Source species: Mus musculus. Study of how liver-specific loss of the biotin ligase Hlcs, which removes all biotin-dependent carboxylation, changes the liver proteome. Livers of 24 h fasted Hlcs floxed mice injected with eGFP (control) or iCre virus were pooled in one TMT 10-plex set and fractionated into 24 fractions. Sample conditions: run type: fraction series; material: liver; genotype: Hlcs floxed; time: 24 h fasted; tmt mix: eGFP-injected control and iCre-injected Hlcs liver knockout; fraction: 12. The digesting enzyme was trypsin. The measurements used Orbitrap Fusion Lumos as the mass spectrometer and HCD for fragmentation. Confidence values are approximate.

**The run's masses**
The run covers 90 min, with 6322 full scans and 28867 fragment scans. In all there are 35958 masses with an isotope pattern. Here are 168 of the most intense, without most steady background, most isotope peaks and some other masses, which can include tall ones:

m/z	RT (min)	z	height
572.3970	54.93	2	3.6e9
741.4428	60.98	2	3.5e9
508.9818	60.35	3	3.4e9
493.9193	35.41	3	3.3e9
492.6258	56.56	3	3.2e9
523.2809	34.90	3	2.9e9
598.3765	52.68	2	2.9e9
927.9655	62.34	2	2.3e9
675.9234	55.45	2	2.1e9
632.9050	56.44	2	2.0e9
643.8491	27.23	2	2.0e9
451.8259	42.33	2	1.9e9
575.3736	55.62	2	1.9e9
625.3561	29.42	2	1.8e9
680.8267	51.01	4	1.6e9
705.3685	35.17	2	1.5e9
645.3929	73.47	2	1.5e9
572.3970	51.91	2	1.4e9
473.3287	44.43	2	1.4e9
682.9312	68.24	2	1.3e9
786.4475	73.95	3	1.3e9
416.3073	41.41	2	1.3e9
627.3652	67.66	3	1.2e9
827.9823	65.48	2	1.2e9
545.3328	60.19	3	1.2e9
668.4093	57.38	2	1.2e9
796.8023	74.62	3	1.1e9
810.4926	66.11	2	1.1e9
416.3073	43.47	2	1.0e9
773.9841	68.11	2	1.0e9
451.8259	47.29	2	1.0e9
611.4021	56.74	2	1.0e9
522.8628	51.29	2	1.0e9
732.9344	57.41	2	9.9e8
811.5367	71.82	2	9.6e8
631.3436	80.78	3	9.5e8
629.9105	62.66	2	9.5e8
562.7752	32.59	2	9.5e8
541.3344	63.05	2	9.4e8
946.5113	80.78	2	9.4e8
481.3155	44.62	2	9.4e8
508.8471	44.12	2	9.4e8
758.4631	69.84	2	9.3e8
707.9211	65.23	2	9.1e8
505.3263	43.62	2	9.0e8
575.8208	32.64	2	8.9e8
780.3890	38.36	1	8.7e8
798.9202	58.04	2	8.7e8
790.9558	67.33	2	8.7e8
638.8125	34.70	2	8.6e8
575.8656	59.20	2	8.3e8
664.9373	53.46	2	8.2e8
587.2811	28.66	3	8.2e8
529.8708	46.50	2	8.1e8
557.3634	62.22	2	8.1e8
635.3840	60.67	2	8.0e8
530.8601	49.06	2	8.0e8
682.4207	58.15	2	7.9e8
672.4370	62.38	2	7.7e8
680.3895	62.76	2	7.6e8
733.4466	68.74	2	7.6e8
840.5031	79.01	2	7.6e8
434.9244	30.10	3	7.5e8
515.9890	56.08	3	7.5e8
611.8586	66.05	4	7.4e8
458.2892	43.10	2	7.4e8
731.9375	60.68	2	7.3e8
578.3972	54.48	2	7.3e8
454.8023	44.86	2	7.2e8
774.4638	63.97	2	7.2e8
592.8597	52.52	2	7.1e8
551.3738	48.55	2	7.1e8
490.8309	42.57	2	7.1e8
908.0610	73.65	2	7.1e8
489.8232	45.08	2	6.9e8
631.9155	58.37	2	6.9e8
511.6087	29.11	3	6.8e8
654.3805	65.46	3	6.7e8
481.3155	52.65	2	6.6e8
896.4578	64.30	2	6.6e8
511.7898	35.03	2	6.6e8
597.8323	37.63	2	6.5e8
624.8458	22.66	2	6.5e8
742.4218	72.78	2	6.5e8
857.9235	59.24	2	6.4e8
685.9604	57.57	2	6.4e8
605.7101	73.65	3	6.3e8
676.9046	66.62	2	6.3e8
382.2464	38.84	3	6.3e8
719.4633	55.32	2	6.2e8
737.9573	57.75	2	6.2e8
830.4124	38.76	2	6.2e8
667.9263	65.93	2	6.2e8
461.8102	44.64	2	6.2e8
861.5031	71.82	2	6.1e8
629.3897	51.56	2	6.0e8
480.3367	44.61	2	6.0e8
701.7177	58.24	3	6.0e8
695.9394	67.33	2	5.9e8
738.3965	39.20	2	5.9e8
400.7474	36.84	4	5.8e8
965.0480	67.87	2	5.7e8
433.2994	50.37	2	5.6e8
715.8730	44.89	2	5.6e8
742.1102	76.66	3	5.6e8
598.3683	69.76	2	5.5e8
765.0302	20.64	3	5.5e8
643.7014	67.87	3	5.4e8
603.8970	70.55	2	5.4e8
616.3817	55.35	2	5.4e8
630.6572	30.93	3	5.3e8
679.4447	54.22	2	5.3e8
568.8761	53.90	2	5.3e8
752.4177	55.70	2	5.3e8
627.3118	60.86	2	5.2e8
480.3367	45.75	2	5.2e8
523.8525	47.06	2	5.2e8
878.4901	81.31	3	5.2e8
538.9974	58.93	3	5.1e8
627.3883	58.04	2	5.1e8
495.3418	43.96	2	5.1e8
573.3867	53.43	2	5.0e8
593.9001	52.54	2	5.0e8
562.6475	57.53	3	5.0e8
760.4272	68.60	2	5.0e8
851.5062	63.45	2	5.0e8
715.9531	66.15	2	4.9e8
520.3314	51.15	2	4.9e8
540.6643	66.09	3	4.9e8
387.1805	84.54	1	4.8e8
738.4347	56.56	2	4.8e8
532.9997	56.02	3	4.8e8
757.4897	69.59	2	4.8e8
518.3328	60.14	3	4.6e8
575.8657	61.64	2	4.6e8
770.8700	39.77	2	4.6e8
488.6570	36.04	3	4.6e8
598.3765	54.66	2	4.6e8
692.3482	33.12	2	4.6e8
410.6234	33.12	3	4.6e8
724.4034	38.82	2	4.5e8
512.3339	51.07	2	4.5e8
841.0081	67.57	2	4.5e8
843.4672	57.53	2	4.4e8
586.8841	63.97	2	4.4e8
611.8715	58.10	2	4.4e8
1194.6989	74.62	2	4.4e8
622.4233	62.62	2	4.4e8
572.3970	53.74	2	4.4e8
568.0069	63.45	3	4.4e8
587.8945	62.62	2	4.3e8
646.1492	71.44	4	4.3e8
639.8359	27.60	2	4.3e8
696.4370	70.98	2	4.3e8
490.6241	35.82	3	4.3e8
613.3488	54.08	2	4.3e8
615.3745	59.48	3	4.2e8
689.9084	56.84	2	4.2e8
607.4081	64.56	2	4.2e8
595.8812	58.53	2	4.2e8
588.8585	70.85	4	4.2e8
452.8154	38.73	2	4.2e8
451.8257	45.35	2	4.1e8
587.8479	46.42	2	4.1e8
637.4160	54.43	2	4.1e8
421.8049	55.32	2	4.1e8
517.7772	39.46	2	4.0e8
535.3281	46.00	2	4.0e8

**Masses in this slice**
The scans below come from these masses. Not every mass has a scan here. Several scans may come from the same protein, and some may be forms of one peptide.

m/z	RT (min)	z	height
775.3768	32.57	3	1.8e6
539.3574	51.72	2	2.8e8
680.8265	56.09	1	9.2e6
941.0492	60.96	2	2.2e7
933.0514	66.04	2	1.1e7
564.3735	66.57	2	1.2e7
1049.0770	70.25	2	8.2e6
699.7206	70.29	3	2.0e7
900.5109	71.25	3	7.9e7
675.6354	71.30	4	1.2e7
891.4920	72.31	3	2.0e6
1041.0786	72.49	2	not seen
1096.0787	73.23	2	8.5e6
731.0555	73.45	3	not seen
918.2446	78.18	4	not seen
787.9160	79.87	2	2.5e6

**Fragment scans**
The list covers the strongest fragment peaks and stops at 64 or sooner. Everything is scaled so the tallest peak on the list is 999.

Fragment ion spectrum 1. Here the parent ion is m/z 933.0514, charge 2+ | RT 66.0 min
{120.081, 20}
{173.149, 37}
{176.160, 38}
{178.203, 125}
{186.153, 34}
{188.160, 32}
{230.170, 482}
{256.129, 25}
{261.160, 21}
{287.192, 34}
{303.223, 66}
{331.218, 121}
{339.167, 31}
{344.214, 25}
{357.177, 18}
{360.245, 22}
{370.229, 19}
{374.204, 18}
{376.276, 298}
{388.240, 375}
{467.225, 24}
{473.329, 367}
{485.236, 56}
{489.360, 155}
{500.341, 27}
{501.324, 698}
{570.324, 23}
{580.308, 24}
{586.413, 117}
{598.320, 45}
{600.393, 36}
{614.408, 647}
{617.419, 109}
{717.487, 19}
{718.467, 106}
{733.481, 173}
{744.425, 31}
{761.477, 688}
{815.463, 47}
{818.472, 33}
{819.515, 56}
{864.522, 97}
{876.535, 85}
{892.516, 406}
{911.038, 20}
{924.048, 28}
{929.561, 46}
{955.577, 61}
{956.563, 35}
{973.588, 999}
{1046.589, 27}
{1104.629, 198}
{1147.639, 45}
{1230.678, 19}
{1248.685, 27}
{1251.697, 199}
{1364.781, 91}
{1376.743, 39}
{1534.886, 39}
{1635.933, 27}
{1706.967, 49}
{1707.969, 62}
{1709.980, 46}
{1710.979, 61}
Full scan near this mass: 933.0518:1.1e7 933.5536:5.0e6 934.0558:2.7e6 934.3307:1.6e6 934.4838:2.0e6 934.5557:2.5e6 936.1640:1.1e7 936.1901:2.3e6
Possible peptides:
- [+229.1629]-TGIIFMPGTTQLK[+229.1629] (99%)
Source protein: Acyl-coenzyme A synthetase ACSM1, mitochondrial (Acsm1, Q91VA0)
Fragment annotation:
{120.081, 20} (immonium F)
{173.149, 37} (unknown)
{176.160, 38} (unknown)
{178.203, 125} (unknown)
{186.153, 34} (unknown)
{188.160, 32} (unknown)
{230.170, 482} (tag ion)
{256.129, 25} (int(PGT))
{261.160, 21} (int(IF))
{287.192, 34} (unknown)
{303.223, 66} (a1)
{331.218, 121} (b1)
{339.167, 31} (unknown)
{344.214, 25} (unknown)
{357.177, 18} (int(PGTT))
{360.245, 22} (a2)
{370.229, 19} (b2-H2O)
{374.204, 18} (unknown)
{376.276, 298} (y1)
{388.240, 375} (b2)
{467.225, 24} (unknown)
{473.329, 367} (a3)
{485.236, 56} (int(PGTTQ))
{489.360, 155} (y2)
{500.341, 27} (unknown)
{501.324, 698} (b3)
{570.324, 23} (unknown)
{580.308, 24} (unknown)
{586.413, 117} (a4)
{598.320, 45} (int(PGTTQL))
{600.393, 36} (y3-NH3)
{614.408, 647} (b4)
{617.419, 109} (y3)
{717.487, 19} (unknown)
{718.467, 106} (y4)
{733.481, 173} (a5)
{744.425, 31} (unknown)
{761.477, 688} (b5)
{815.463, 47} (unknown)
{818.472, 33} (unknown)
{819.515, 56} (y5)
{864.522, 97} (a6)
{876.535, 85} (y6)
{892.516, 406} (b6)
{911.038, 20} (unknown)
{924.048, 28} (p-H2O++)
{929.561, 46} (unknown)
{955.577, 61} (y7-H2O)
{956.563, 35} (y7-NH3)
{973.588, 999} (y7)
{1046.589, 27} (b8)
{1104.629, 198} (y8)
{1147.639, 45} (b9)
{1230.678, 19} (b10-H2O)
{1248.685, 27} (b10)
{1251.697, 199} (y9)
{1364.781, 91} (y10)
{1376.743, 39} (b11)
{1534.886, 39} (y12)
{1635.933, 27} (unknown)
{1706.967, 49} (unknown)
{1707.969, 62} (unknown)
{1709.980, 46} (unknown)
{1710.979, 61} (unknown)

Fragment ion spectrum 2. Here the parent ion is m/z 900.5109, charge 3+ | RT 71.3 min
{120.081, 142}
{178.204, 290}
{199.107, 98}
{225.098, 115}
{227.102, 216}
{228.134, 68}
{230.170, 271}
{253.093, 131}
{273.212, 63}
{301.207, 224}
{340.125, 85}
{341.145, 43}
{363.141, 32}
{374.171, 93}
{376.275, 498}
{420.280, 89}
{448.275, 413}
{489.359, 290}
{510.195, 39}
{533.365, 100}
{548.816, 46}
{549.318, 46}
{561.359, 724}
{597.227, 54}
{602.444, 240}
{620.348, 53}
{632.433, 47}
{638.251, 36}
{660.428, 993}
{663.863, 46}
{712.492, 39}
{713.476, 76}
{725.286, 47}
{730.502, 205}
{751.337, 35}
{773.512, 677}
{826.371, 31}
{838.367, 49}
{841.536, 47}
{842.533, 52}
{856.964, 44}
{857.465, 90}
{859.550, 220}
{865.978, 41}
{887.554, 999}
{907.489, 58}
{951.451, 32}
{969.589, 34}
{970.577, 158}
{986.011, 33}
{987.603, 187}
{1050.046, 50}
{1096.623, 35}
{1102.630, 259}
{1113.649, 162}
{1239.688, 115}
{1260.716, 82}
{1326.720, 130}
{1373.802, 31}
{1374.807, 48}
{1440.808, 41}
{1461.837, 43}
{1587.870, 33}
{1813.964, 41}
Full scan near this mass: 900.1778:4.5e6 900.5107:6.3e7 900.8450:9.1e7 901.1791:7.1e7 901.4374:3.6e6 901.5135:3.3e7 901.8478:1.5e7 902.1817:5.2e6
Possible peptides:
- [+229.1629]-AFIVLNPEFLSHDQEQLIK[+229.1629] (99%)
Source protein: Acyl-coenzyme A synthetase ACSM1, mitochondrial (Acsm1, Q91VA0)
Fragment annotation:
{120.081, 142} (immonium F)
{178.204, 290} (unknown)
{199.107, 98} (int(PE-CO))
{225.098, 115} (int(SH))
{227.102, 216} (int(PE))
{228.134, 68} (int(LN))
{230.170, 271} (tag ion)
{253.093, 131} (int(HD))
{273.212, 63} (a1)
{301.207, 224} (b1)
{340.125, 85} (int(SHD))
{341.145, 43} (int(NPE))
{363.141, 32} (unknown)
{374.171, 93} (int(PEF))
{376.275, 498} (y1)
{420.280, 89} (a2)
{448.275, 413} (b2)
{489.359, 290} (y2)
{510.195, 39} (int(HDQE))
{533.365, 100} (a3)
{548.816, 46} (unknown)
{549.318, 46} (unknown)
{561.359, 724} (b3)
{597.227, 54} (unknown)
{602.444, 240} (y3)
{620.348, 53} (y8++)
{632.433, 47} (a4)
{638.251, 36} (unknown)
{660.428, 993} (b4)
{663.863, 46} (y9++)
{712.492, 39} (y4-H2O)
{713.476, 76} (y4-NH3)
{725.286, 47} (unknown)
{730.502, 205} (y4)
{751.337, 35} (unknown)
{773.512, 677} (b5)
{826.371, 31} (unknown)
{838.367, 49} (unknown)
{841.536, 47} (y5-H2O)
{842.533, 52} (unknown)
{856.964, 44} (b13++)
{857.465, 90} (b13++ isotope)
{859.550, 220} (y5)
{865.978, 41} (unknown)
{887.554, 999} (b6)
{907.489, 58} (unknown)
{951.451, 32} (unknown)
{969.589, 34} (y6-H2O)
{970.577, 158} (y6-NH3)
{986.011, 33} (unknown)
{987.603, 187} (y6)
{1050.046, 50} (unknown)
{1096.623, 35} (b8-NH3)
{1102.630, 259} (y7)
{1113.649, 162} (b8)
{1239.688, 115} (y8)
{1260.716, 82} (b9)
{1326.720, 130} (y9)
{1373.802, 31} (b10)
{1374.807, 48} (b10 isotope)
{1440.808, 41} (unknown)
{1461.837, 43} (unknown)
{1587.870, 33} (unknown)
{1813.964, 41} (unknown)

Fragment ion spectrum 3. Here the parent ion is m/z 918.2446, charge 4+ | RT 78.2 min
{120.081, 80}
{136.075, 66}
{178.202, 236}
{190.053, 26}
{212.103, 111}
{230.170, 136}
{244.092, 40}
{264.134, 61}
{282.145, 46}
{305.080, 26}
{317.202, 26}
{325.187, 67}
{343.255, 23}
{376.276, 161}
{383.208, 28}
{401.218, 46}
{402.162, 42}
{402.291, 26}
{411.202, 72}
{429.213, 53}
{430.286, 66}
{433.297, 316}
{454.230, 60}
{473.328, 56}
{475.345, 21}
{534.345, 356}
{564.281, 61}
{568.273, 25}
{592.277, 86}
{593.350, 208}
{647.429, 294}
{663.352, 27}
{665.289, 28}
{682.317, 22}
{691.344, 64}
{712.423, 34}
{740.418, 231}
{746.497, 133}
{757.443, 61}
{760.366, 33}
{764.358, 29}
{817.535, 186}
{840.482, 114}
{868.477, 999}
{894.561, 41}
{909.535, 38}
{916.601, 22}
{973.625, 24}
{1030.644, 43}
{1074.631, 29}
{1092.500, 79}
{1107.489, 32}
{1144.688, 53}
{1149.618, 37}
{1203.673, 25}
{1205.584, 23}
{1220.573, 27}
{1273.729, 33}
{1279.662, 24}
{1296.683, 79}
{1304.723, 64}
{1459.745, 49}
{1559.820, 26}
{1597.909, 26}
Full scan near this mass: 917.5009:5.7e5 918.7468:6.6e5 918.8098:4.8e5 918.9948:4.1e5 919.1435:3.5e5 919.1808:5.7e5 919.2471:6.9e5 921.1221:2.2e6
Possible peptides:
- [+229.1629]-SIYFQPPSFYVSAQDLPNIENGGVAVLTGK[+229.1629] (99%)
Source protein: Apoptosis-inducing factor 1, mitochondrial (Aifm1, Q9Z0X1)
Fragment annotation:
{120.081, 80} (immonium F)
{136.075, 66} (immonium Y)
{178.202, 236} (unknown)
{190.053, 26} (unknown)
{212.103, 111} (int(PN))
{230.170, 136} (tag ion)
{244.092, 40} (int(QD))
{264.134, 61} (int(PPS-H2O))
{282.145, 46} (int(PPS))
{305.080, 26} (unknown)
{317.202, 26} (b1)
{325.187, 67} (int(LPN))
{343.255, 23} (unknown)
{376.276, 161} (y1)
{383.208, 28} (unknown)
{401.218, 46} (unknown)
{402.162, 42} (int(SAQD))
{402.291, 26} (a2)
{411.202, 72} (unknown)
{429.213, 53} (int(PPSF))
{430.286, 66} (b2)
{433.297, 316} (y2)
{454.230, 60} (int(QDLP))
{473.328, 56} (unknown)
{475.345, 21} (unknown)
{534.345, 356} (y3)
{564.281, 61} (unknown)
{568.273, 25} (int(PNIEN))
{592.277, 86} (int(PPSFY))
{593.350, 208} (b3)
{647.429, 294} (y4)
{663.352, 27} (unknown)
{665.289, 28} (unknown)
{682.317, 22} (unknown)
{691.344, 64} (int(PPSFYV))
{712.423, 34} (a4)
{740.418, 231} (b4)
{746.497, 133} (y5)
{757.443, 61} (unknown)
{760.366, 33} (unknown)
{764.358, 29} (unknown)
{817.535, 186} (y6)
{840.482, 114} (a5)
{868.477, 999} (b5)
{894.561, 41} (unknown)
{909.535, 38} (unknown)
{916.601, 22} (y7)
{973.625, 24} (y8)
{1030.644, 43} (y9)
{1074.631, 29} (unknown)
{1092.500, 79} (unknown)
{1107.489, 32} (unknown)
{1144.688, 53} (y10)
{1149.618, 37} (b8)
{1203.673, 25} (unknown)
{1205.584, 23} (unknown)
{1220.573, 27} (unknown)
{1273.729, 33} (y11)
{1279.662, 24} (b9-NH3)
{1296.683, 79} (b9)
{1304.723, 64} (unknown)
{1459.745, 49} (b10)
{1559.820, 26} (unknown)
{1597.909, 26} (y14)

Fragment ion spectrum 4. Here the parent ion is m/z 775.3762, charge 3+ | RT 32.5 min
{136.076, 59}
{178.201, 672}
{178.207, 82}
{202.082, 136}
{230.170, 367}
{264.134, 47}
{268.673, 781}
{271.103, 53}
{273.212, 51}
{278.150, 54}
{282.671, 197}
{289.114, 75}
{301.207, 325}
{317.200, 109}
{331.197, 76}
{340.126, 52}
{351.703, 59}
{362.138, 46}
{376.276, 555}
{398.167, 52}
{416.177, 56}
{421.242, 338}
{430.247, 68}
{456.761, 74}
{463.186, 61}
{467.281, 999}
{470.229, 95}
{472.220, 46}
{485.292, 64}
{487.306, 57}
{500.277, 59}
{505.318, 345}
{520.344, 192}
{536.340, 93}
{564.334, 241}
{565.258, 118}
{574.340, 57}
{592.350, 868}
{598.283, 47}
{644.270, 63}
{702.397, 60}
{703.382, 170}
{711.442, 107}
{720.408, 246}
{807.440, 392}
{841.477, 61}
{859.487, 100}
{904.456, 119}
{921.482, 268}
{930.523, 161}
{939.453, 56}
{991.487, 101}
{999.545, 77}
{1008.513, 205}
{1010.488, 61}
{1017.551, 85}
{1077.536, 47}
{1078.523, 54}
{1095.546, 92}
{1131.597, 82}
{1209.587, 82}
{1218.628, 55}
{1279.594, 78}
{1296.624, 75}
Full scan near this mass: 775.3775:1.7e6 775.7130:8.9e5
Possible peptides:
- [+229.1629]-APS[+79.9663]PPPTASNSSNSQSEK[+229.1629] (98%)
Source protein: Mesoderm induction early response protein 1 (Mier1, Q5UAK0)
Fragment annotation:
{136.076, 59} (unknown)
{178.201, 672} (unknown)
{178.207, 82} (unknown)
{202.082, 136} (int(SN))
{230.170, 367} (tag ion)
{264.134, 47} (unknown)
{268.673, 781} (unknown)
{271.103, 53} (int(SNS-H2O))
{273.212, 51} (a1)
{278.150, 54} (unknown)
{282.671, 197} (unknown)
{289.114, 75} (int(SNS))
{301.207, 325} (b1)
{317.200, 109} (unknown)
{331.197, 76} (unknown)
{340.126, 52} (unknown)
{351.703, 59} (y4-H2O++)
{362.138, 46} (unknown)
{376.276, 555} (y1)
{398.167, 52} (unknown)
{416.177, 56} (unknown)
{421.242, 338} (unknown)
{430.247, 68} (unknown)
{456.761, 74} (unknown)
{463.186, 61} (unknown)
{467.281, 999} (b3-H3PO4)
{470.229, 95} (unknown)
{472.220, 46} (unknown)
{485.292, 64} (unknown)
{487.306, 57} (y2-H2O)
{500.277, 59} (unknown)
{505.318, 345} (y2)
{520.344, 192} (unknown)
{536.340, 93} (unknown)
{564.334, 241} (b4-H3PO4)
{565.258, 118} (b3)
{574.340, 57} (y3-H2O)
{592.350, 868} (y3)
{598.283, 47} (unknown)
{644.270, 63} (unknown)
{702.397, 60} (y4-H2O)
{703.382, 170} (y4-NH3)
{711.442, 107} (unknown)
{720.408, 246} (y4)
{807.440, 392} (y5)
{841.477, 61} (unknown)
{859.487, 100} (b7-H3PO4)
{904.456, 119} (y6-NH3)
{921.482, 268} (y6)
{930.523, 161} (b8-H3PO4)
{939.453, 56} (b7-H2O)
{991.487, 101} (y7-NH3)
{999.545, 77} (unknown)
{1008.513, 205} (y7)
{1010.488, 61} (b8-H2O)
{1017.551, 85} (b9-H3PO4)
{1077.536, 47} (y8-H2O)
{1078.523, 54} (y8-NH3)
{1095.546, 92} (y8)
{1131.597, 82} (b10-H3PO4)
{1209.587, 82} (y9)
{1218.628, 55} (b11-H3PO4)
{1279.594, 78} (y10-NH3)
{1296.624, 75} (y10)

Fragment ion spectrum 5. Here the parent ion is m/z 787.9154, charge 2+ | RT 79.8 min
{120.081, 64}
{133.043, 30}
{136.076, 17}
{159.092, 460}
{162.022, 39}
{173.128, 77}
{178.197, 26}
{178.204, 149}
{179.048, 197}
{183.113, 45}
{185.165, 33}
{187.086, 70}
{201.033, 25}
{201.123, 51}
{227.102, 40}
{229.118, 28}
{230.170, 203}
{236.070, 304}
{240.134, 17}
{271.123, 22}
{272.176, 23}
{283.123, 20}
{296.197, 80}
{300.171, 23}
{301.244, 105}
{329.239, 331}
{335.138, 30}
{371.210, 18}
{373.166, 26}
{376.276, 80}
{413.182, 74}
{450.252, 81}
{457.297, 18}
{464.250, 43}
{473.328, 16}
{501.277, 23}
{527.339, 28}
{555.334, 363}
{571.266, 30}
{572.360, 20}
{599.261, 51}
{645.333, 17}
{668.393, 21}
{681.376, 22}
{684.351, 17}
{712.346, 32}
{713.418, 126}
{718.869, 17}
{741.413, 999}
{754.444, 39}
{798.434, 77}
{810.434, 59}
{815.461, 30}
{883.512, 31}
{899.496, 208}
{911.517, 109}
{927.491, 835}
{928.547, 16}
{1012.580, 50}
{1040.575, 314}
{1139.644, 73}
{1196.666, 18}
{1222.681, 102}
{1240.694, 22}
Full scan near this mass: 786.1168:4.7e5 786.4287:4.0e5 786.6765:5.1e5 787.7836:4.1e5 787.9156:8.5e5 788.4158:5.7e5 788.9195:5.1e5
Possible peptides:
- [+229.1629]-VPEWWLVTVGC[+57.0215] (99%)
Source protein: Acyl-coenzyme A synthetase ACSM1, mitochondrial (Acsm1, Q91VA0)
Fragment annotation:
{120.081, 64} (unknown)
{133.043, 30} (immonium C(cam))
{136.076, 17} (unknown)
{159.092, 460} (immonium W)
{162.022, 39} (unknown)
{173.128, 77} (int(VT-CO))
{178.197, 26} (unknown)
{178.204, 149} (unknown)
{179.048, 197} (y1)
{183.113, 45} (int(VT-H2O))
{185.165, 33} (unknown)
{187.086, 70} (unknown)
{201.033, 25} (unknown)
{201.123, 51} (int(VT))
{227.102, 40} (int(PE))
{229.118, 28} (unknown)
{230.170, 203} (tag ion)
{236.070, 304} (y2)
{240.134, 17} (unknown)
{271.123, 22} (unknown)
{272.176, 23} (int(WL-CO))
{283.123, 20} (unknown)
{296.197, 80} (unknown)
{300.171, 23} (int(WL))
{301.244, 105} (a1)
{329.239, 331} (b1)
{335.138, 30} (y3)
{371.210, 18} (unknown)
{373.166, 26} (int(WW))
{376.276, 80} (unknown)
{413.182, 74} (int(PEW))
{450.252, 81} (unknown)
{457.297, 18} (unknown)
{464.250, 43} (unknown)
{473.328, 16} (unknown)
{501.277, 23} (unknown)
{527.339, 28} (a3)
{555.334, 363} (b3)
{571.266, 30} (unknown)
{572.360, 20} (unknown)
{599.261, 51} (int(PEWW))
{645.333, 17} (unknown)
{668.393, 21} (unknown)
{681.376, 22} (unknown)
{684.351, 17} (unknown)
{712.346, 32} (int(PEWWL))
{713.418, 126} (a4)
{718.869, 17} (unknown)
{741.413, 999} (b4)
{754.444, 39} (unknown)
{798.434, 77} (unknown)
{810.434, 59} (unknown)
{815.461, 30} (unknown)
{883.512, 31} (unknown)
{899.496, 208} (a5)
{911.517, 109} (unknown)
{927.491, 835} (b5)
{928.547, 16} (unknown)
{1012.580, 50} (a6)
{1040.575, 314} (b6)
{1139.644, 73} (b7)
{1196.666, 18} (unknown)
{1222.681, 102} (b8-H2O)
{1240.694, 22} (b8)

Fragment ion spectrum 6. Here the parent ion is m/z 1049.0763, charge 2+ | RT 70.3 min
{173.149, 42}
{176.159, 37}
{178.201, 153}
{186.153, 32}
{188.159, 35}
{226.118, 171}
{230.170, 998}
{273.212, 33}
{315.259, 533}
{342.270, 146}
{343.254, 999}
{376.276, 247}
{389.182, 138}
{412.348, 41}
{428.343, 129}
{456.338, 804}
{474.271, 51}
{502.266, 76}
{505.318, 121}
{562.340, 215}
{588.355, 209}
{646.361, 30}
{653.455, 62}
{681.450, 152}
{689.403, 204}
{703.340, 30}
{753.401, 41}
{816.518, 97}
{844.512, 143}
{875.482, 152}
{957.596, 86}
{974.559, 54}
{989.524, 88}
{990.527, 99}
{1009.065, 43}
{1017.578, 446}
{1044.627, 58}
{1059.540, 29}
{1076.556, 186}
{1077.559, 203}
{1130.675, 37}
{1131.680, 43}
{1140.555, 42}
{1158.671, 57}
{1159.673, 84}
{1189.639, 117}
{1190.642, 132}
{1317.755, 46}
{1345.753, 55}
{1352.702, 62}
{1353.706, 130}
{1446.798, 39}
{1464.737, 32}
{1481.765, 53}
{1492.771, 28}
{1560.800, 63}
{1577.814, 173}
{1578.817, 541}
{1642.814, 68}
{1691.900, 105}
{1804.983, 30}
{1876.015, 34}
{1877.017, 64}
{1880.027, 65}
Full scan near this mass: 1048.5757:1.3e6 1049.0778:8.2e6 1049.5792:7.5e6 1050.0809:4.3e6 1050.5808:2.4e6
Possible peptides:
- [+229.1629]-ILPQYLSNWTM[+15.9949]EK[+229.1629] (99%)
Source protein: Apoptosis-inducing factor 1, mitochondrial (Aifm1, Q9Z0X1)
Fragment annotation:
{173.149, 42} (unknown)
{176.159, 37} (unknown)
{178.201, 153} (unknown)
{186.153, 32} (unknown)
{188.159, 35} (unknown)
{226.118, 171} (unknown)
{230.170, 998} (tag ion)
{273.212, 33} (unknown)
{315.259, 533} (a1)
{342.270, 146} (unknown)
{343.254, 999} (b1)
{376.276, 247} (y1)
{389.182, 138} (int(PQY))
{412.348, 41} (unknown)
{428.343, 129} (a2)
{456.338, 804} (b2)
{474.271, 51} (unknown)
{502.266, 76} (int(LPQY))
{505.318, 121} (y2)
{562.340, 215} (unknown)
{588.355, 209} (y3-CH4SO)
{646.361, 30} (unknown)
{653.455, 62} (a4)
{681.450, 152} (b4)
{689.403, 204} (y4-CH4SO)
{703.340, 30} (int(PQYLSN))
{753.401, 41} (y4)
{816.518, 97} (a5)
{844.512, 143} (b5)
{875.482, 152} (y5-CH4SO)
{957.596, 86} (b6)
{974.559, 54} (unknown)
{989.524, 88} (y6-CH4SO)
{990.527, 99} (y6-CH4SO isotope)
{1009.065, 43} (unknown)
{1017.578, 446} (unknown)
{1044.627, 58} (b7)
{1059.540, 29} (unknown)
{1076.556, 186} (y7-CH4SO)
{1077.559, 203} (y7-CH4SO isotope)
{1130.675, 37} (a8)
{1131.680, 43} (a8 isotope)
{1140.555, 42} (y7)
{1158.671, 57} (b8)
{1159.673, 84} (unknown)
{1189.639, 117} (y8-CH4SO)
{1190.642, 132} (y8-CH4SO isotope)
{1317.755, 46} (unknown)
{1345.753, 55} (unknown)
{1352.702, 62} (y9-CH4SO)
{1353.706, 130} (unknown)
{1446.798, 39} (unknown)
{1464.737, 32} (unknown)
{1481.765, 53} (unknown)
{1492.771, 28} (unknown)
{1560.800, 63} (unknown)
{1577.814, 173} (y11-CH4SO)
{1578.817, 541} (unknown)
{1642.814, 68} (unknown)
{1691.900, 105} (unknown)
{1804.983, 30} (unknown)
{1876.015, 34} (unknown)
{1877.017, 64} (unknown)
{1880.027, 65} (unknown)

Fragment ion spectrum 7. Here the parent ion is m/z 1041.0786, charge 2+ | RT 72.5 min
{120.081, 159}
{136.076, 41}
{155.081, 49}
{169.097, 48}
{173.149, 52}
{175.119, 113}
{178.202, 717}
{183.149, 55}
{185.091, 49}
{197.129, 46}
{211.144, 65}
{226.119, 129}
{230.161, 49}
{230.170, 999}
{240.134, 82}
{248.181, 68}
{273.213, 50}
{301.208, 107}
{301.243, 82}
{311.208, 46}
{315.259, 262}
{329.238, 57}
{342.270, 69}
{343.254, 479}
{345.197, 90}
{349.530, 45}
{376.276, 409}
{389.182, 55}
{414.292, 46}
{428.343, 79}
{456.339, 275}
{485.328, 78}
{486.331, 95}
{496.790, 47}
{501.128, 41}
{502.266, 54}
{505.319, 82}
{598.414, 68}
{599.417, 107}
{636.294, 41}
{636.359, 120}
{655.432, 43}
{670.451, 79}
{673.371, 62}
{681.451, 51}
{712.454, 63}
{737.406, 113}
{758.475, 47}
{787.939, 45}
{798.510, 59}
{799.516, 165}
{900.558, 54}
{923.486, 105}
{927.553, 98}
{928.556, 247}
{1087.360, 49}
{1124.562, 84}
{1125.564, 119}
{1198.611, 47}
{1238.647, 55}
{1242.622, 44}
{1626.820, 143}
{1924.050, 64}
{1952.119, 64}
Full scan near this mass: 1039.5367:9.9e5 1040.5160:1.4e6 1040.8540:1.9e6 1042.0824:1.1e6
Compared with scan 6, this peptide measures about 16.00 Da lighter. Recurring here: scan 6's b1, b2, b4, y1 and y2. Shifted by that mass: scan 6's y4 to 737.41, y7 to 1124.56.
Possible peptides:
- [+229.1629]-ILPQYLSNWTMEK[+229.1629] (99%)
Source protein: Apoptosis-inducing factor 1, mitochondrial (Aifm1, Q9Z0X1)
Fragment annotation:
{120.081, 159} (unknown)
{136.076, 41} (immonium Y)
{155.081, 49} (unknown)
{169.097, 48} (unknown)
{173.149, 52} (unknown)
{175.119, 113} (unknown)
{178.202, 717} (unknown)
{183.149, 55} (unknown)
{185.091, 49} (unknown)
{197.129, 46} (unknown)
{211.144, 65} (unknown)
{226.119, 129} (unknown)
{230.161, 49} (unknown)
{230.170, 999} (tag ion)
{240.134, 82} (unknown)
{248.181, 68} (unknown)
{273.213, 50} (unknown)
{301.208, 107} (unknown)
{301.243, 82} (unknown)
{311.208, 46} (unknown)
{315.259, 262} (a1)
{329.238, 57} (unknown)
{342.270, 69} (unknown)
{343.254, 479} (b1)
{345.197, 90} (unknown)
{349.530, 45} (unknown)
{376.276, 409} (y1)
{389.182, 55} (int(PQY))
{414.292, 46} (unknown)
{428.343, 79} (a2)
{456.339, 275} (b2)
{485.328, 78} (unknown)
{486.331, 95} (unknown)
{496.790, 47} (unknown)
{501.128, 41} (unknown)
{502.266, 54} (int(LPQY))
{505.319, 82} (y2)
{598.414, 68} (unknown)
{599.417, 107} (unknown)
{636.294, 41} (unknown)
{636.359, 120} (y3)
{655.432, 43} (unknown)
{670.451, 79} (unknown)
{673.371, 62} (unknown)
{681.451, 51} (b4)
{712.454, 63} (unknown)
{737.406, 113} (y4)
{758.475, 47} (unknown)
{787.939, 45} (unknown)
{798.510, 59} (unknown)
{799.516, 165} (unknown)
{900.558, 54} (unknown)
{923.486, 105} (y5)
{927.553, 98} (unknown)
{928.556, 247} (unknown)
{1087.360, 49} (unknown)
{1124.562, 84} (y7)
{1125.564, 119} (unknown)
{1198.611, 47} (unknown)
{1238.647, 55} (unknown)
{1242.622, 44} (unknown)
{1626.820, 143} (unknown)
{1924.050, 64} (unknown)
{1952.119, 64} (unknown)

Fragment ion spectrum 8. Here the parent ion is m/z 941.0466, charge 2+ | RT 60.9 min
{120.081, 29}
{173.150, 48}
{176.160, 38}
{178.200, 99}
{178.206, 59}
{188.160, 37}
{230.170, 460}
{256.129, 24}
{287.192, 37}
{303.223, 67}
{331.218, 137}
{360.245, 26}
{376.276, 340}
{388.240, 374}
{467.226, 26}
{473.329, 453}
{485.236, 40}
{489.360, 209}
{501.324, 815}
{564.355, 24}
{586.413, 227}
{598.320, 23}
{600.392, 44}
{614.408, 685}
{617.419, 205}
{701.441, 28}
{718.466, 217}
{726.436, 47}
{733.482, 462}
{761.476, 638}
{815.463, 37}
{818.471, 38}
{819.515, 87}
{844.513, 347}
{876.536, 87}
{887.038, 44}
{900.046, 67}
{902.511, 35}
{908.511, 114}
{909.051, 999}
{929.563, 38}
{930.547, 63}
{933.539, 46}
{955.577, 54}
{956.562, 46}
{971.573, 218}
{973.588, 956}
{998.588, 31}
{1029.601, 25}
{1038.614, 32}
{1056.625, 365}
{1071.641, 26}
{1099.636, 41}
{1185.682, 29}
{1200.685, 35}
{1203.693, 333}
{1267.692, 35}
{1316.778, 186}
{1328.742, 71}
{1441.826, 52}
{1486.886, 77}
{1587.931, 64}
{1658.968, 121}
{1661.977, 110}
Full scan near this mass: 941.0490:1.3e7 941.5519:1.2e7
Relative to scan 1, this peptide measures about 15.99 Da heavier. Shared peaks include that scan's b5, y1, y2, y3, y4, y5, y6 and y7. Moved by the same mass: that scan's b6 to 908.51, y9 to 1267.69.
Possible peptides:
- [+229.1629]-TGIIFM[+15.9949]PGTTQLK[+229.1629] (99%)
Source protein: Acyl-coenzyme A synthetase ACSM1, mitochondrial (Acsm1, Q91VA0)
Fragment annotation:
{120.081, 29} (immonium F)
{173.150, 48} (unknown)
{176.160, 38} (unknown)
{178.200, 99} (unknown)
{178.206, 59} (unknown)
{188.160, 37} (unknown)
{230.170, 460} (tag ion)
{256.129, 24} (int(PGT))
{287.192, 37} (unknown)
{303.223, 67} (a1)
{331.218, 137} (b1)
{360.245, 26} (a2)
{376.276, 340} (y1)
{388.240, 374} (b2)
{467.226, 26} (unknown)
{473.329, 453} (a3)
{485.236, 40} (int(PGTTQ))
{489.360, 209} (y2)
{501.324, 815} (b3)
{564.355, 24} (unknown)
{586.413, 227} (a4)
{598.320, 23} (int(PGTTQL))
{600.392, 44} (y3-NH3)
{614.408, 685} (b4)
{617.419, 205} (y3)
{701.441, 28} (y4-NH3)
{718.466, 217} (y4)
{726.436, 47} (unknown)
{733.482, 462} (a5)
{761.476, 638} (b5)
{815.463, 37} (unknown)
{818.471, 38} (unknown)
{819.515, 87} (y5)
{844.513, 347} (b6-CH4SO)
{876.536, 87} (y6)
{887.038, 44} (unknown)
{900.046, 67} (unknown)
{902.511, 35} (unknown)
{908.511, 114} (b6)
{909.051, 999} (p-CH4SO++)
{929.563, 38} (unknown)
{930.547, 63} (unknown)
{933.539, 46} (unknown)
{955.577, 54} (y7-H2O)
{956.562, 46} (y7-NH3)
{971.573, 218} (unknown)
{973.588, 956} (y7)
{998.588, 31} (b8-CH4SO)
{1029.601, 25} (unknown)
{1038.614, 32} (unknown)
{1056.625, 365} (y8-CH4SO)
{1071.641, 26} (unknown)
{1099.636, 41} (b9-CH4SO)
{1185.682, 29} (unknown)
{1200.685, 35} (b10-CH4SO)
{1203.693, 333} (y9-CH4SO)
{1267.692, 35} (y9)
{1316.778, 186} (y10-CH4SO)
{1328.742, 71} (b11-CH4SO)
{1441.826, 52} (b12-CH4SO)
{1486.886, 77} (y12-CH4SO)
{1587.931, 64} (unknown)
{1658.968, 121} (unknown)
{1661.977, 110} (unknown)

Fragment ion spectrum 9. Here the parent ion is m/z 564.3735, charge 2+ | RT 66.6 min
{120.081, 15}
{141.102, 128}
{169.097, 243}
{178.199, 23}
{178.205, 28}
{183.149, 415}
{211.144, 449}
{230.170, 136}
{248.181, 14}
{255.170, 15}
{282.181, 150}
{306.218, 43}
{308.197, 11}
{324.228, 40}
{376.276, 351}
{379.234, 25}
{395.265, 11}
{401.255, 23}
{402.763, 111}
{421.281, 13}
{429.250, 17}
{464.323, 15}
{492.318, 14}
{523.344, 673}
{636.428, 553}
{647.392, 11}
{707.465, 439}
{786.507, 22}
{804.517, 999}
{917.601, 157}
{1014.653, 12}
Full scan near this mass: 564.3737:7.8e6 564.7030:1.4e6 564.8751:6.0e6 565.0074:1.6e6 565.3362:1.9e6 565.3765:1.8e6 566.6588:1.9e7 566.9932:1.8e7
Possible peptides:
- LPLPALFK[+229.1629] (99%)
Source protein: Alpha-2-antiplasmin (Serpinf2, Q61247)
Fragment annotation:
{120.081, 15} (immonium F)
{141.102, 128} (int(PA-CO))
{169.097, 243} (int(PA))
{178.199, 23} (unknown)
{178.205, 28} (unknown)
{183.149, 415} (a2)
{211.144, 449} (b2)
{230.170, 136} (tag ion)
{248.181, 14} (unknown)
{255.170, 15} (unknown)
{282.181, 150} (int(LPA))
{306.218, 43} (b3-H2O)
{308.197, 11} (int(PLP))
{324.228, 40} (b3)
{376.276, 351} (y1)
{379.234, 25} (int(PLPA))
{395.265, 11} (int(LPAL))
{401.255, 23} (unknown)
{402.763, 111} (y5++)
{421.281, 13} (b4)
{429.250, 17} (int(PALF))
{464.323, 15} (a5)
{492.318, 14} (b5)
{523.344, 673} (y2)
{636.428, 553} (y3)
{647.392, 11} (unknown)
{707.465, 439} (y4)
{786.507, 22} (unknown)
{804.517, 999} (y5)
{917.601, 157} (y6)
{1014.653, 12} (y7)

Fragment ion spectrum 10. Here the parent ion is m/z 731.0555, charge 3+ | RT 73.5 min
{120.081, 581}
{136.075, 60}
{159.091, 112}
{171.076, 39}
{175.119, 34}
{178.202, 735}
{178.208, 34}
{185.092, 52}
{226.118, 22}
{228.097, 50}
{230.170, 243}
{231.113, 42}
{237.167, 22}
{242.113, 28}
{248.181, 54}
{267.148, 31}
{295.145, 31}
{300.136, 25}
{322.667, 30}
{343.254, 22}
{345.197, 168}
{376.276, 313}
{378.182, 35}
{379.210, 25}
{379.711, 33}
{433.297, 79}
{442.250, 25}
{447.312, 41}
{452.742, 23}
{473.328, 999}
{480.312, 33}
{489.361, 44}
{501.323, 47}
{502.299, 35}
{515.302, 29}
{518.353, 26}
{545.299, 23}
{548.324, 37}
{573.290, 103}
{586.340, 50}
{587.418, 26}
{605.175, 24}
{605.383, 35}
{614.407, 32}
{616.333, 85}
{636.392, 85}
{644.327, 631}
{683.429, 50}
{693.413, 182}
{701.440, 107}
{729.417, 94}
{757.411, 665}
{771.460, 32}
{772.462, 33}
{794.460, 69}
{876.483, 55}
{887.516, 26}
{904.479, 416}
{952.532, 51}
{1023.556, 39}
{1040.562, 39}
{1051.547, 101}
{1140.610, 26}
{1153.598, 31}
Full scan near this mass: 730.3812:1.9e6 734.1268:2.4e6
Possible peptides:
- [+229.1629]-DPMAIFFTSGTTGYPK[+229.1629] (99%)
Source protein: Acyl-coenzyme A synthetase ACSM1, mitochondrial (Acsm1, Q91VA0)
Fragment annotation:
{120.081, 581} (immonium F)
{136.075, 60} (immonium Y)
{159.091, 112} (unknown)
{171.076, 39} (unknown)
{175.119, 34} (unknown)
{178.202, 735} (unknown)
{178.208, 34} (unknown)
{185.092, 52} (unknown)
{226.118, 22} (unknown)
{228.097, 50} (unknown)
{230.170, 243} (tag ion)
{231.113, 42} (unknown)
{237.167, 22} (y2++)
{242.113, 28} (unknown)
{248.181, 54} (unknown)
{267.148, 31} (int(FF-CO))
{295.145, 31} (int(FF))
{300.136, 25} (int(PMA))
{322.667, 30} (unknown)
{343.254, 22} (unknown)
{345.197, 168} (b1)
{376.276, 313} (y1)
{378.182, 35} (unknown)
{379.210, 25} (unknown)
{379.711, 33} (unknown)
{433.297, 79} (unknown)
{442.250, 25} (b2)
{447.312, 41} (unknown)
{452.742, 23} (unknown)
{473.328, 999} (y2)
{480.312, 33} (unknown)
{489.361, 44} (unknown)
{501.323, 47} (unknown)
{502.299, 35} (unknown)
{515.302, 29} (unknown)
{518.353, 26} (unknown)
{545.299, 23} (a3)
{548.324, 37} (unknown)
{573.290, 103} (b3)
{586.340, 50} (unknown)
{587.418, 26} (unknown)
{605.175, 24} (unknown)
{605.383, 35} (unknown)
{614.407, 32} (unknown)
{616.333, 85} (a4)
{636.392, 85} (y3)
{644.327, 631} (b4)
{683.429, 50} (unknown)
{693.413, 182} (y4)
{701.440, 107} (unknown)
{729.417, 94} (a5)
{757.411, 665} (b5)
{771.460, 32} (unknown)
{772.462, 33} (unknown)
{794.460, 69} (y5)
{876.483, 55} (a6)
{887.516, 26} (unknown)
{904.479, 416} (b6)
{952.532, 51} (y7)
{1023.556, 39} (a7)
{1040.562, 39} (unknown)
{1051.547, 101} (b7)
{1140.610, 26} (y9)
{1153.598, 31} (unknown)

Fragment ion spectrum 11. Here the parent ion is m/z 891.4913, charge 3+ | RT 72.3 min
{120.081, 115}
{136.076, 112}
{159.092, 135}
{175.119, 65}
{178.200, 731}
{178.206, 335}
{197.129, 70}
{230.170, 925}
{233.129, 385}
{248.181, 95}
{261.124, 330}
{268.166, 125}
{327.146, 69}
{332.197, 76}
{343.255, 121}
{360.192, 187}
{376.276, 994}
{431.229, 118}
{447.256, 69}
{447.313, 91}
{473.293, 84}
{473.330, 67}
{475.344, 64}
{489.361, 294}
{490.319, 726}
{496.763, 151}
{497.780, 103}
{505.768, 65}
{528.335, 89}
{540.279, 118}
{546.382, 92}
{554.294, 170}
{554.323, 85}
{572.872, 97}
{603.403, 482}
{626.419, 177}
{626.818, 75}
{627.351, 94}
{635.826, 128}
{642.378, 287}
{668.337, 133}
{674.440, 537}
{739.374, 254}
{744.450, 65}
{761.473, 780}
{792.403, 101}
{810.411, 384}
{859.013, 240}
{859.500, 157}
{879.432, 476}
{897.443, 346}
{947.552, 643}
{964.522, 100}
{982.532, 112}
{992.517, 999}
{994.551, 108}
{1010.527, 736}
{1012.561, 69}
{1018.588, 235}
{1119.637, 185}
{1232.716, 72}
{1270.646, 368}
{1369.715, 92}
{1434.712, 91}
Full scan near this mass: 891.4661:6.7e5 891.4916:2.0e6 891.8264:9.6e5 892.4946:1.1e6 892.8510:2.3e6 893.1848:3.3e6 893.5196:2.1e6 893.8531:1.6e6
Possible peptides:
- SLTHTQAASLPYVALTAWSAINK[+229.1629] (99%)
Source protein: NAD(P)H oxidoreductase RTN4IP1, mitochondrial (Rtn4ip1, Q924D0)
Fragment annotation:
{120.081, 115} (unknown)
{136.076, 112} (immonium Y)
{159.092, 135} (immonium W)
{175.119, 65} (unknown)
{178.200, 731} (unknown)
{178.206, 335} (unknown)
{197.129, 70} (unknown)
{230.170, 925} (tag ion)
{233.129, 385} (int(PY-CO))
{248.181, 95} (unknown)
{261.124, 330} (int(PY))
{268.166, 125} (unknown)
{327.146, 69} (unknown)
{332.197, 76} (unknown)
{343.255, 121} (unknown)
{360.192, 187} (int(PYV))
{376.276, 994} (y1)
{431.229, 118} (int(PYVA))
{447.256, 69} (unknown)
{447.313, 91} (unknown)
{473.293, 84} (y2-NH3)
{473.330, 67} (unknown)
{475.344, 64} (unknown)
{489.361, 294} (unknown)
{490.319, 726} (y2)
{496.763, 151} (b10-H2O++)
{497.780, 103} (unknown)
{505.768, 65} (b10++)
{528.335, 89} (unknown)
{540.279, 118} (b5)
{546.382, 92} (unknown)
{554.294, 170} (b11++)
{554.323, 85} (unknown)
{572.872, 97} (unknown)
{603.403, 482} (y3)
{626.419, 177} (unknown)
{626.818, 75} (b12-H2O++)
{627.351, 94} (unknown)
{635.826, 128} (b12++)
{642.378, 287} (unknown)
{668.337, 133} (b6)
{674.440, 537} (y4)
{739.374, 254} (b7)
{744.450, 65} (y5-NH3)
{761.473, 780} (y5)
{792.403, 101} (b8-H2O)
{810.411, 384} (b8)
{859.013, 240} (unknown)
{859.500, 157} (unknown)
{879.432, 476} (b9-H2O)
{897.443, 346} (b9)
{947.552, 643} (y6)
{964.522, 100} (unknown)
{982.532, 112} (a10)
{992.517, 999} (b10-H2O)
{994.551, 108} (y17-NH3++)
{1010.527, 736} (b10)
{1012.561, 69} (unknown)
{1018.588, 235} (y7)
{1119.637, 185} (y8)
{1232.716, 72} (y9)
{1270.646, 368} (b12)
{1369.715, 92} (b13)
{1434.712, 91} (unknown)

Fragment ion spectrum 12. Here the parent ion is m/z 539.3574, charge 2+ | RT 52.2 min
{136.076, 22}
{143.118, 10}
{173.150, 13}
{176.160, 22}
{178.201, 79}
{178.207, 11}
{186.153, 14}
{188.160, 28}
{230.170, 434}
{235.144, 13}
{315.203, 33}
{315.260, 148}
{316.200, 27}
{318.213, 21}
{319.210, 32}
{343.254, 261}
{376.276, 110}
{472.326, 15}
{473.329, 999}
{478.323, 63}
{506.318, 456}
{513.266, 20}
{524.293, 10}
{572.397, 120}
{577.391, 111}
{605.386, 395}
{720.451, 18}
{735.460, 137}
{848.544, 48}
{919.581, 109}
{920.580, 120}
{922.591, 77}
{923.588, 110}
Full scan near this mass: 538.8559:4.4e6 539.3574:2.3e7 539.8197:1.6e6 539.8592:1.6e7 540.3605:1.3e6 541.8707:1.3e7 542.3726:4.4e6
Possible peptides: none found

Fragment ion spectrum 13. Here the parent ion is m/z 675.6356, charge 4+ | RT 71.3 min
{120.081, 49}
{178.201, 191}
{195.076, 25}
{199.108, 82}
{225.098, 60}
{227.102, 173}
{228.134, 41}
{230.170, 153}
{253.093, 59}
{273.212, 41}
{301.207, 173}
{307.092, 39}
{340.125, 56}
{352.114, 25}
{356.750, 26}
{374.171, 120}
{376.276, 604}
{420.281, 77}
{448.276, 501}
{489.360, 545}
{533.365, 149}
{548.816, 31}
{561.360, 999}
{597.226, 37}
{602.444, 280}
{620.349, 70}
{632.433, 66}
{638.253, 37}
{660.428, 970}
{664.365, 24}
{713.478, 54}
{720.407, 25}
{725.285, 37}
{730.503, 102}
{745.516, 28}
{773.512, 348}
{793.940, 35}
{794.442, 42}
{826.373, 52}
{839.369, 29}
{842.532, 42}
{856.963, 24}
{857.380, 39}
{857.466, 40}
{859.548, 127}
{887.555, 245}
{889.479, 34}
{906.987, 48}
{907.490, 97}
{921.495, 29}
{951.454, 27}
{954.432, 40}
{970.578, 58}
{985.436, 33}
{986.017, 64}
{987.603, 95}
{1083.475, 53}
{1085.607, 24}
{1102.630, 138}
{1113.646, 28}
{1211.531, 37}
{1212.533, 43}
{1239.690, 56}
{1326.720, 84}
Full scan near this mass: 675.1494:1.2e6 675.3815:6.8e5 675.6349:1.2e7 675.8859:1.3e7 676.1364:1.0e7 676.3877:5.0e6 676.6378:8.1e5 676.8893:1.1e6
The same neutral mass as scan 2, at another charge and at about the same time. Recurring here: scan 2's y3, y4, y5, y6, y7, y8, y8++ and y9.
Possible peptides:
- [+229.1629]-AFIVLNPEFLSHDQEQLIK[+229.1629] (99%)
Source protein: Acyl-coenzyme A synthetase ACSM1, mitochondrial (Acsm1, Q91VA0)
Fragment annotation:
{120.081, 49} (immonium F)
{178.201, 191} (unknown)
{195.076, 25} (unknown)
{199.108, 82} (int(PE-CO))
{225.098, 60} (int(SH))
{227.102, 173} (int(PE))
{228.134, 41} (int(LN))
{230.170, 153} (tag ion)
{253.093, 59} (int(HD))
{273.212, 41} (a1)
{301.207, 173} (b1)
{307.092, 39} (unknown)
{340.125, 56} (int(SHD))
{352.114, 25} (unknown)
{356.750, 26} (unknown)
{374.171, 120} (int(PEF))
{376.276, 604} (y1)
{420.281, 77} (a2)
{448.276, 501} (b2)
{489.360, 545} (y2)
{533.365, 149} (a3)
{548.816, 31} (unknown)
{561.360, 999} (b3)
{597.226, 37} (unknown)
{602.444, 280} (y3)
{620.349, 70} (y8++)
{632.433, 66} (a4)
{638.253, 37} (unknown)
{660.428, 970} (b4)
{664.365, 24} (unknown)
{713.478, 54} (y4-NH3)
{720.407, 25} (y10++)
{725.285, 37} (unknown)
{730.503, 102} (y4)
{745.516, 28} (a5)
{773.512, 348} (b5)
{793.940, 35} (y11++)
{794.442, 42} (y11++ isotope)
{826.373, 52} (unknown)
{839.369, 29} (unknown)
{842.532, 42} (unknown)
{856.963, 24} (b13++)
{857.380, 39} (unknown)
{857.466, 40} (b13++ isotope)
{859.548, 127} (y5)
{887.555, 245} (b6)
{889.479, 34} (unknown)
{906.987, 48} (y13++)
{907.490, 97} (y13++ isotope)
{921.495, 29} (unknown)
{951.454, 27} (unknown)
{954.432, 40} (unknown)
{970.578, 58} (y6-NH3)
{985.436, 33} (unknown)
{986.017, 64} (unknown)
{987.603, 95} (y6)
{1083.475, 53} (unknown)
{1085.607, 24} (y7-NH3)
{1102.630, 138} (y7)
{1113.646, 28} (b8)
{1211.531, 37} (unknown)
{1212.533, 43} (unknown)
{1239.690, 56} (y8)
{1326.720, 84} (y9)

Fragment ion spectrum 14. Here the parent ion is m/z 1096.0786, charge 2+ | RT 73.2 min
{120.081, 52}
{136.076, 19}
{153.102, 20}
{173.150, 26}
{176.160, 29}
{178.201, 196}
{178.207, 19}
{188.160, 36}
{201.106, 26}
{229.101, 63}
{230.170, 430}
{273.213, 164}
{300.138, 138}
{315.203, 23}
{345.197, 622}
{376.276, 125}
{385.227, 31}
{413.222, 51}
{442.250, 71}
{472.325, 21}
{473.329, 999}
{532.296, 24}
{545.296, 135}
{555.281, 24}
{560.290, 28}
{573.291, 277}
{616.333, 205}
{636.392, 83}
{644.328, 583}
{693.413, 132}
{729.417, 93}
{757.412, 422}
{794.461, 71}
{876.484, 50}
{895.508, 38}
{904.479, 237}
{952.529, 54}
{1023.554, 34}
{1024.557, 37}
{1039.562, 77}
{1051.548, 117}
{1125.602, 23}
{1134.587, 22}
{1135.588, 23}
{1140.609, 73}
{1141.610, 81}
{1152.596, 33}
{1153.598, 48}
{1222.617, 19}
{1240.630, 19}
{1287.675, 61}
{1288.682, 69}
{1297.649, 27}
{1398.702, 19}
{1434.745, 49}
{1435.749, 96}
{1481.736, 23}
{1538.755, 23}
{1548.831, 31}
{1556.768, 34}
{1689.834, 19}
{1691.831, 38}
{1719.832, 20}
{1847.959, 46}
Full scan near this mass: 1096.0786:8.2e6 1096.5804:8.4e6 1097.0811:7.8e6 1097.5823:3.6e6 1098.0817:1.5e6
Same neutral mass as scan 10, at another charge and at about the same time. Recurring here: scan 10's b7, y1, y2, y3, y4, y5, y7 and y9.
Possible peptides:
- [+229.1629]-DPMAIFFTSGTTGYPK[+229.1629] (99%)
Source protein: Acyl-coenzyme A synthetase ACSM1, mitochondrial (Acsm1, Q91VA0)
Fragment annotation:
{120.081, 52} (immonium F)
{136.076, 19} (immonium Y)
{153.102, 20} (unknown)
{173.150, 26} (unknown)
{176.160, 29} (unknown)
{178.201, 196} (unknown)
{178.207, 19} (unknown)
{188.160, 36} (unknown)
{201.106, 26} (int(PM-CO))
{229.101, 63} (int(PM))
{230.170, 430} (tag ion)
{273.213, 164} (unknown)
{300.138, 138} (int(PMA))
{315.203, 23} (unknown)
{345.197, 622} (b1)
{376.276, 125} (y1)
{385.227, 31} (unknown)
{413.222, 51} (int(PMAI))
{442.250, 71} (b2)
{472.325, 21} (unknown)
{473.329, 999} (y2)
{532.296, 24} (unknown)
{545.296, 135} (a3)
{555.281, 24} (b3-H2O)
{560.290, 28} (int(PMAIF))
{573.291, 277} (b3)
{616.333, 205} (a4)
{636.392, 83} (y3)
{644.328, 583} (b4)
{693.413, 132} (y4)
{729.417, 93} (a5)
{757.412, 422} (b5)
{794.461, 71} (y5)
{876.484, 50} (a6)
{895.508, 38} (y6)
{904.479, 237} (b6)
{952.529, 54} (y7)
{1023.554, 34} (a7)
{1024.557, 37} (a7 isotope)
{1039.562, 77} (y8)
{1051.548, 117} (b7)
{1125.602, 23} (unknown)
{1134.587, 22} (b8-H2O)
{1135.588, 23} (b8-H2O isotope)
{1140.609, 73} (y9)
{1141.610, 81} (y9 isotope)
{1152.596, 33} (b8)
{1153.598, 48} (unknown)
{1222.617, 19} (unknown)
{1240.630, 19} (unknown)
{1287.675, 61} (y10)
{1288.682, 69} (y10 isotope)
{1297.649, 27} (unknown)
{1398.702, 19} (unknown)
{1434.745, 49} (y11)
{1435.749, 96} (unknown)
{1481.736, 23} (unknown)
{1538.755, 23} (unknown)
{1548.831, 31} (unknown)
{1556.768, 34} (unknown)
{1689.834, 19} (unknown)
{1691.831, 38} (unknown)
{1719.832, 20} (unknown)
{1847.959, 46} (unknown)

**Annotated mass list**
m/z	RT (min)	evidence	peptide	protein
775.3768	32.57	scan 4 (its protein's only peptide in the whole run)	[+229.1629]-APS[+79.9663]PPPTASNSSNSQSEK[+229.1629]	Mier1 (rests on one peptide)
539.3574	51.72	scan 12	unknown	-
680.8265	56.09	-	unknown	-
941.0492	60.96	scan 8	[+229.1629]-TGIIFM[+15.9949]PGTTQLK[+229.1629]	Acsm1
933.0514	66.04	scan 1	[+229.1629]-TGIIFMPGTTQLK[+229.1629]	Acsm1
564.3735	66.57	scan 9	LPLPALFK[+229.1629]	Serpinf2
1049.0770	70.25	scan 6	[+229.1629]-ILPQYLSNWTM[+15.9949]EK[+229.1629]	Aifm1
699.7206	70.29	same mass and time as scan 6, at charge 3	[+229.1629]-ILPQYLSNWTM[+15.9949]EK[+229.1629]	Aifm1
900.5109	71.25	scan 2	[+229.1629]-AFIVLNPEFLSHDQEQLIK[+229.1629]	Acsm1
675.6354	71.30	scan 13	[+229.1629]-AFIVLNPEFLSHDQEQLIK[+229.1629]	Acsm1
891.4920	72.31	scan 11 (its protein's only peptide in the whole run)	SLTHTQAASLPYVALTAWSAINK[+229.1629]	Rtn4ip1 (rests on one peptide)
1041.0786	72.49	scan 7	[+229.1629]-ILPQYLSNWTMEK[+229.1629]	Aifm1
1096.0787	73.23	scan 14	[+229.1629]-DPMAIFFTSGTTGYPK[+229.1629]	Acsm1
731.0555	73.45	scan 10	[+229.1629]-DPMAIFFTSGTTGYPK[+229.1629]	Acsm1
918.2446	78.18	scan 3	[+229.1629]-SIYFQPPSFYVSAQDLPNIENGGVAVLTGK[+229.1629]	Aifm1
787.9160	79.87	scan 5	[+229.1629]-VPEWWLVTVGC[+57.0215]	Acsm1

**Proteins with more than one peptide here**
- Scans 1, 2, 5, 8, 10, 13 and 14: 4 peptides of Acyl-coenzyme A synthetase ACSM1, mitochondrial (Acsm1, Q91VA0). These scans cover residues 117-127, 130-142, 215-230 and 509-527 of its 573 residues.
- Scans 3, 6 and 7: 2 peptides of Apoptosis-inducing factor 1, mitochondrial (Aifm1, Q9Z0X1). These scans cover residues 201-230 and 342-354 of its 612 residues.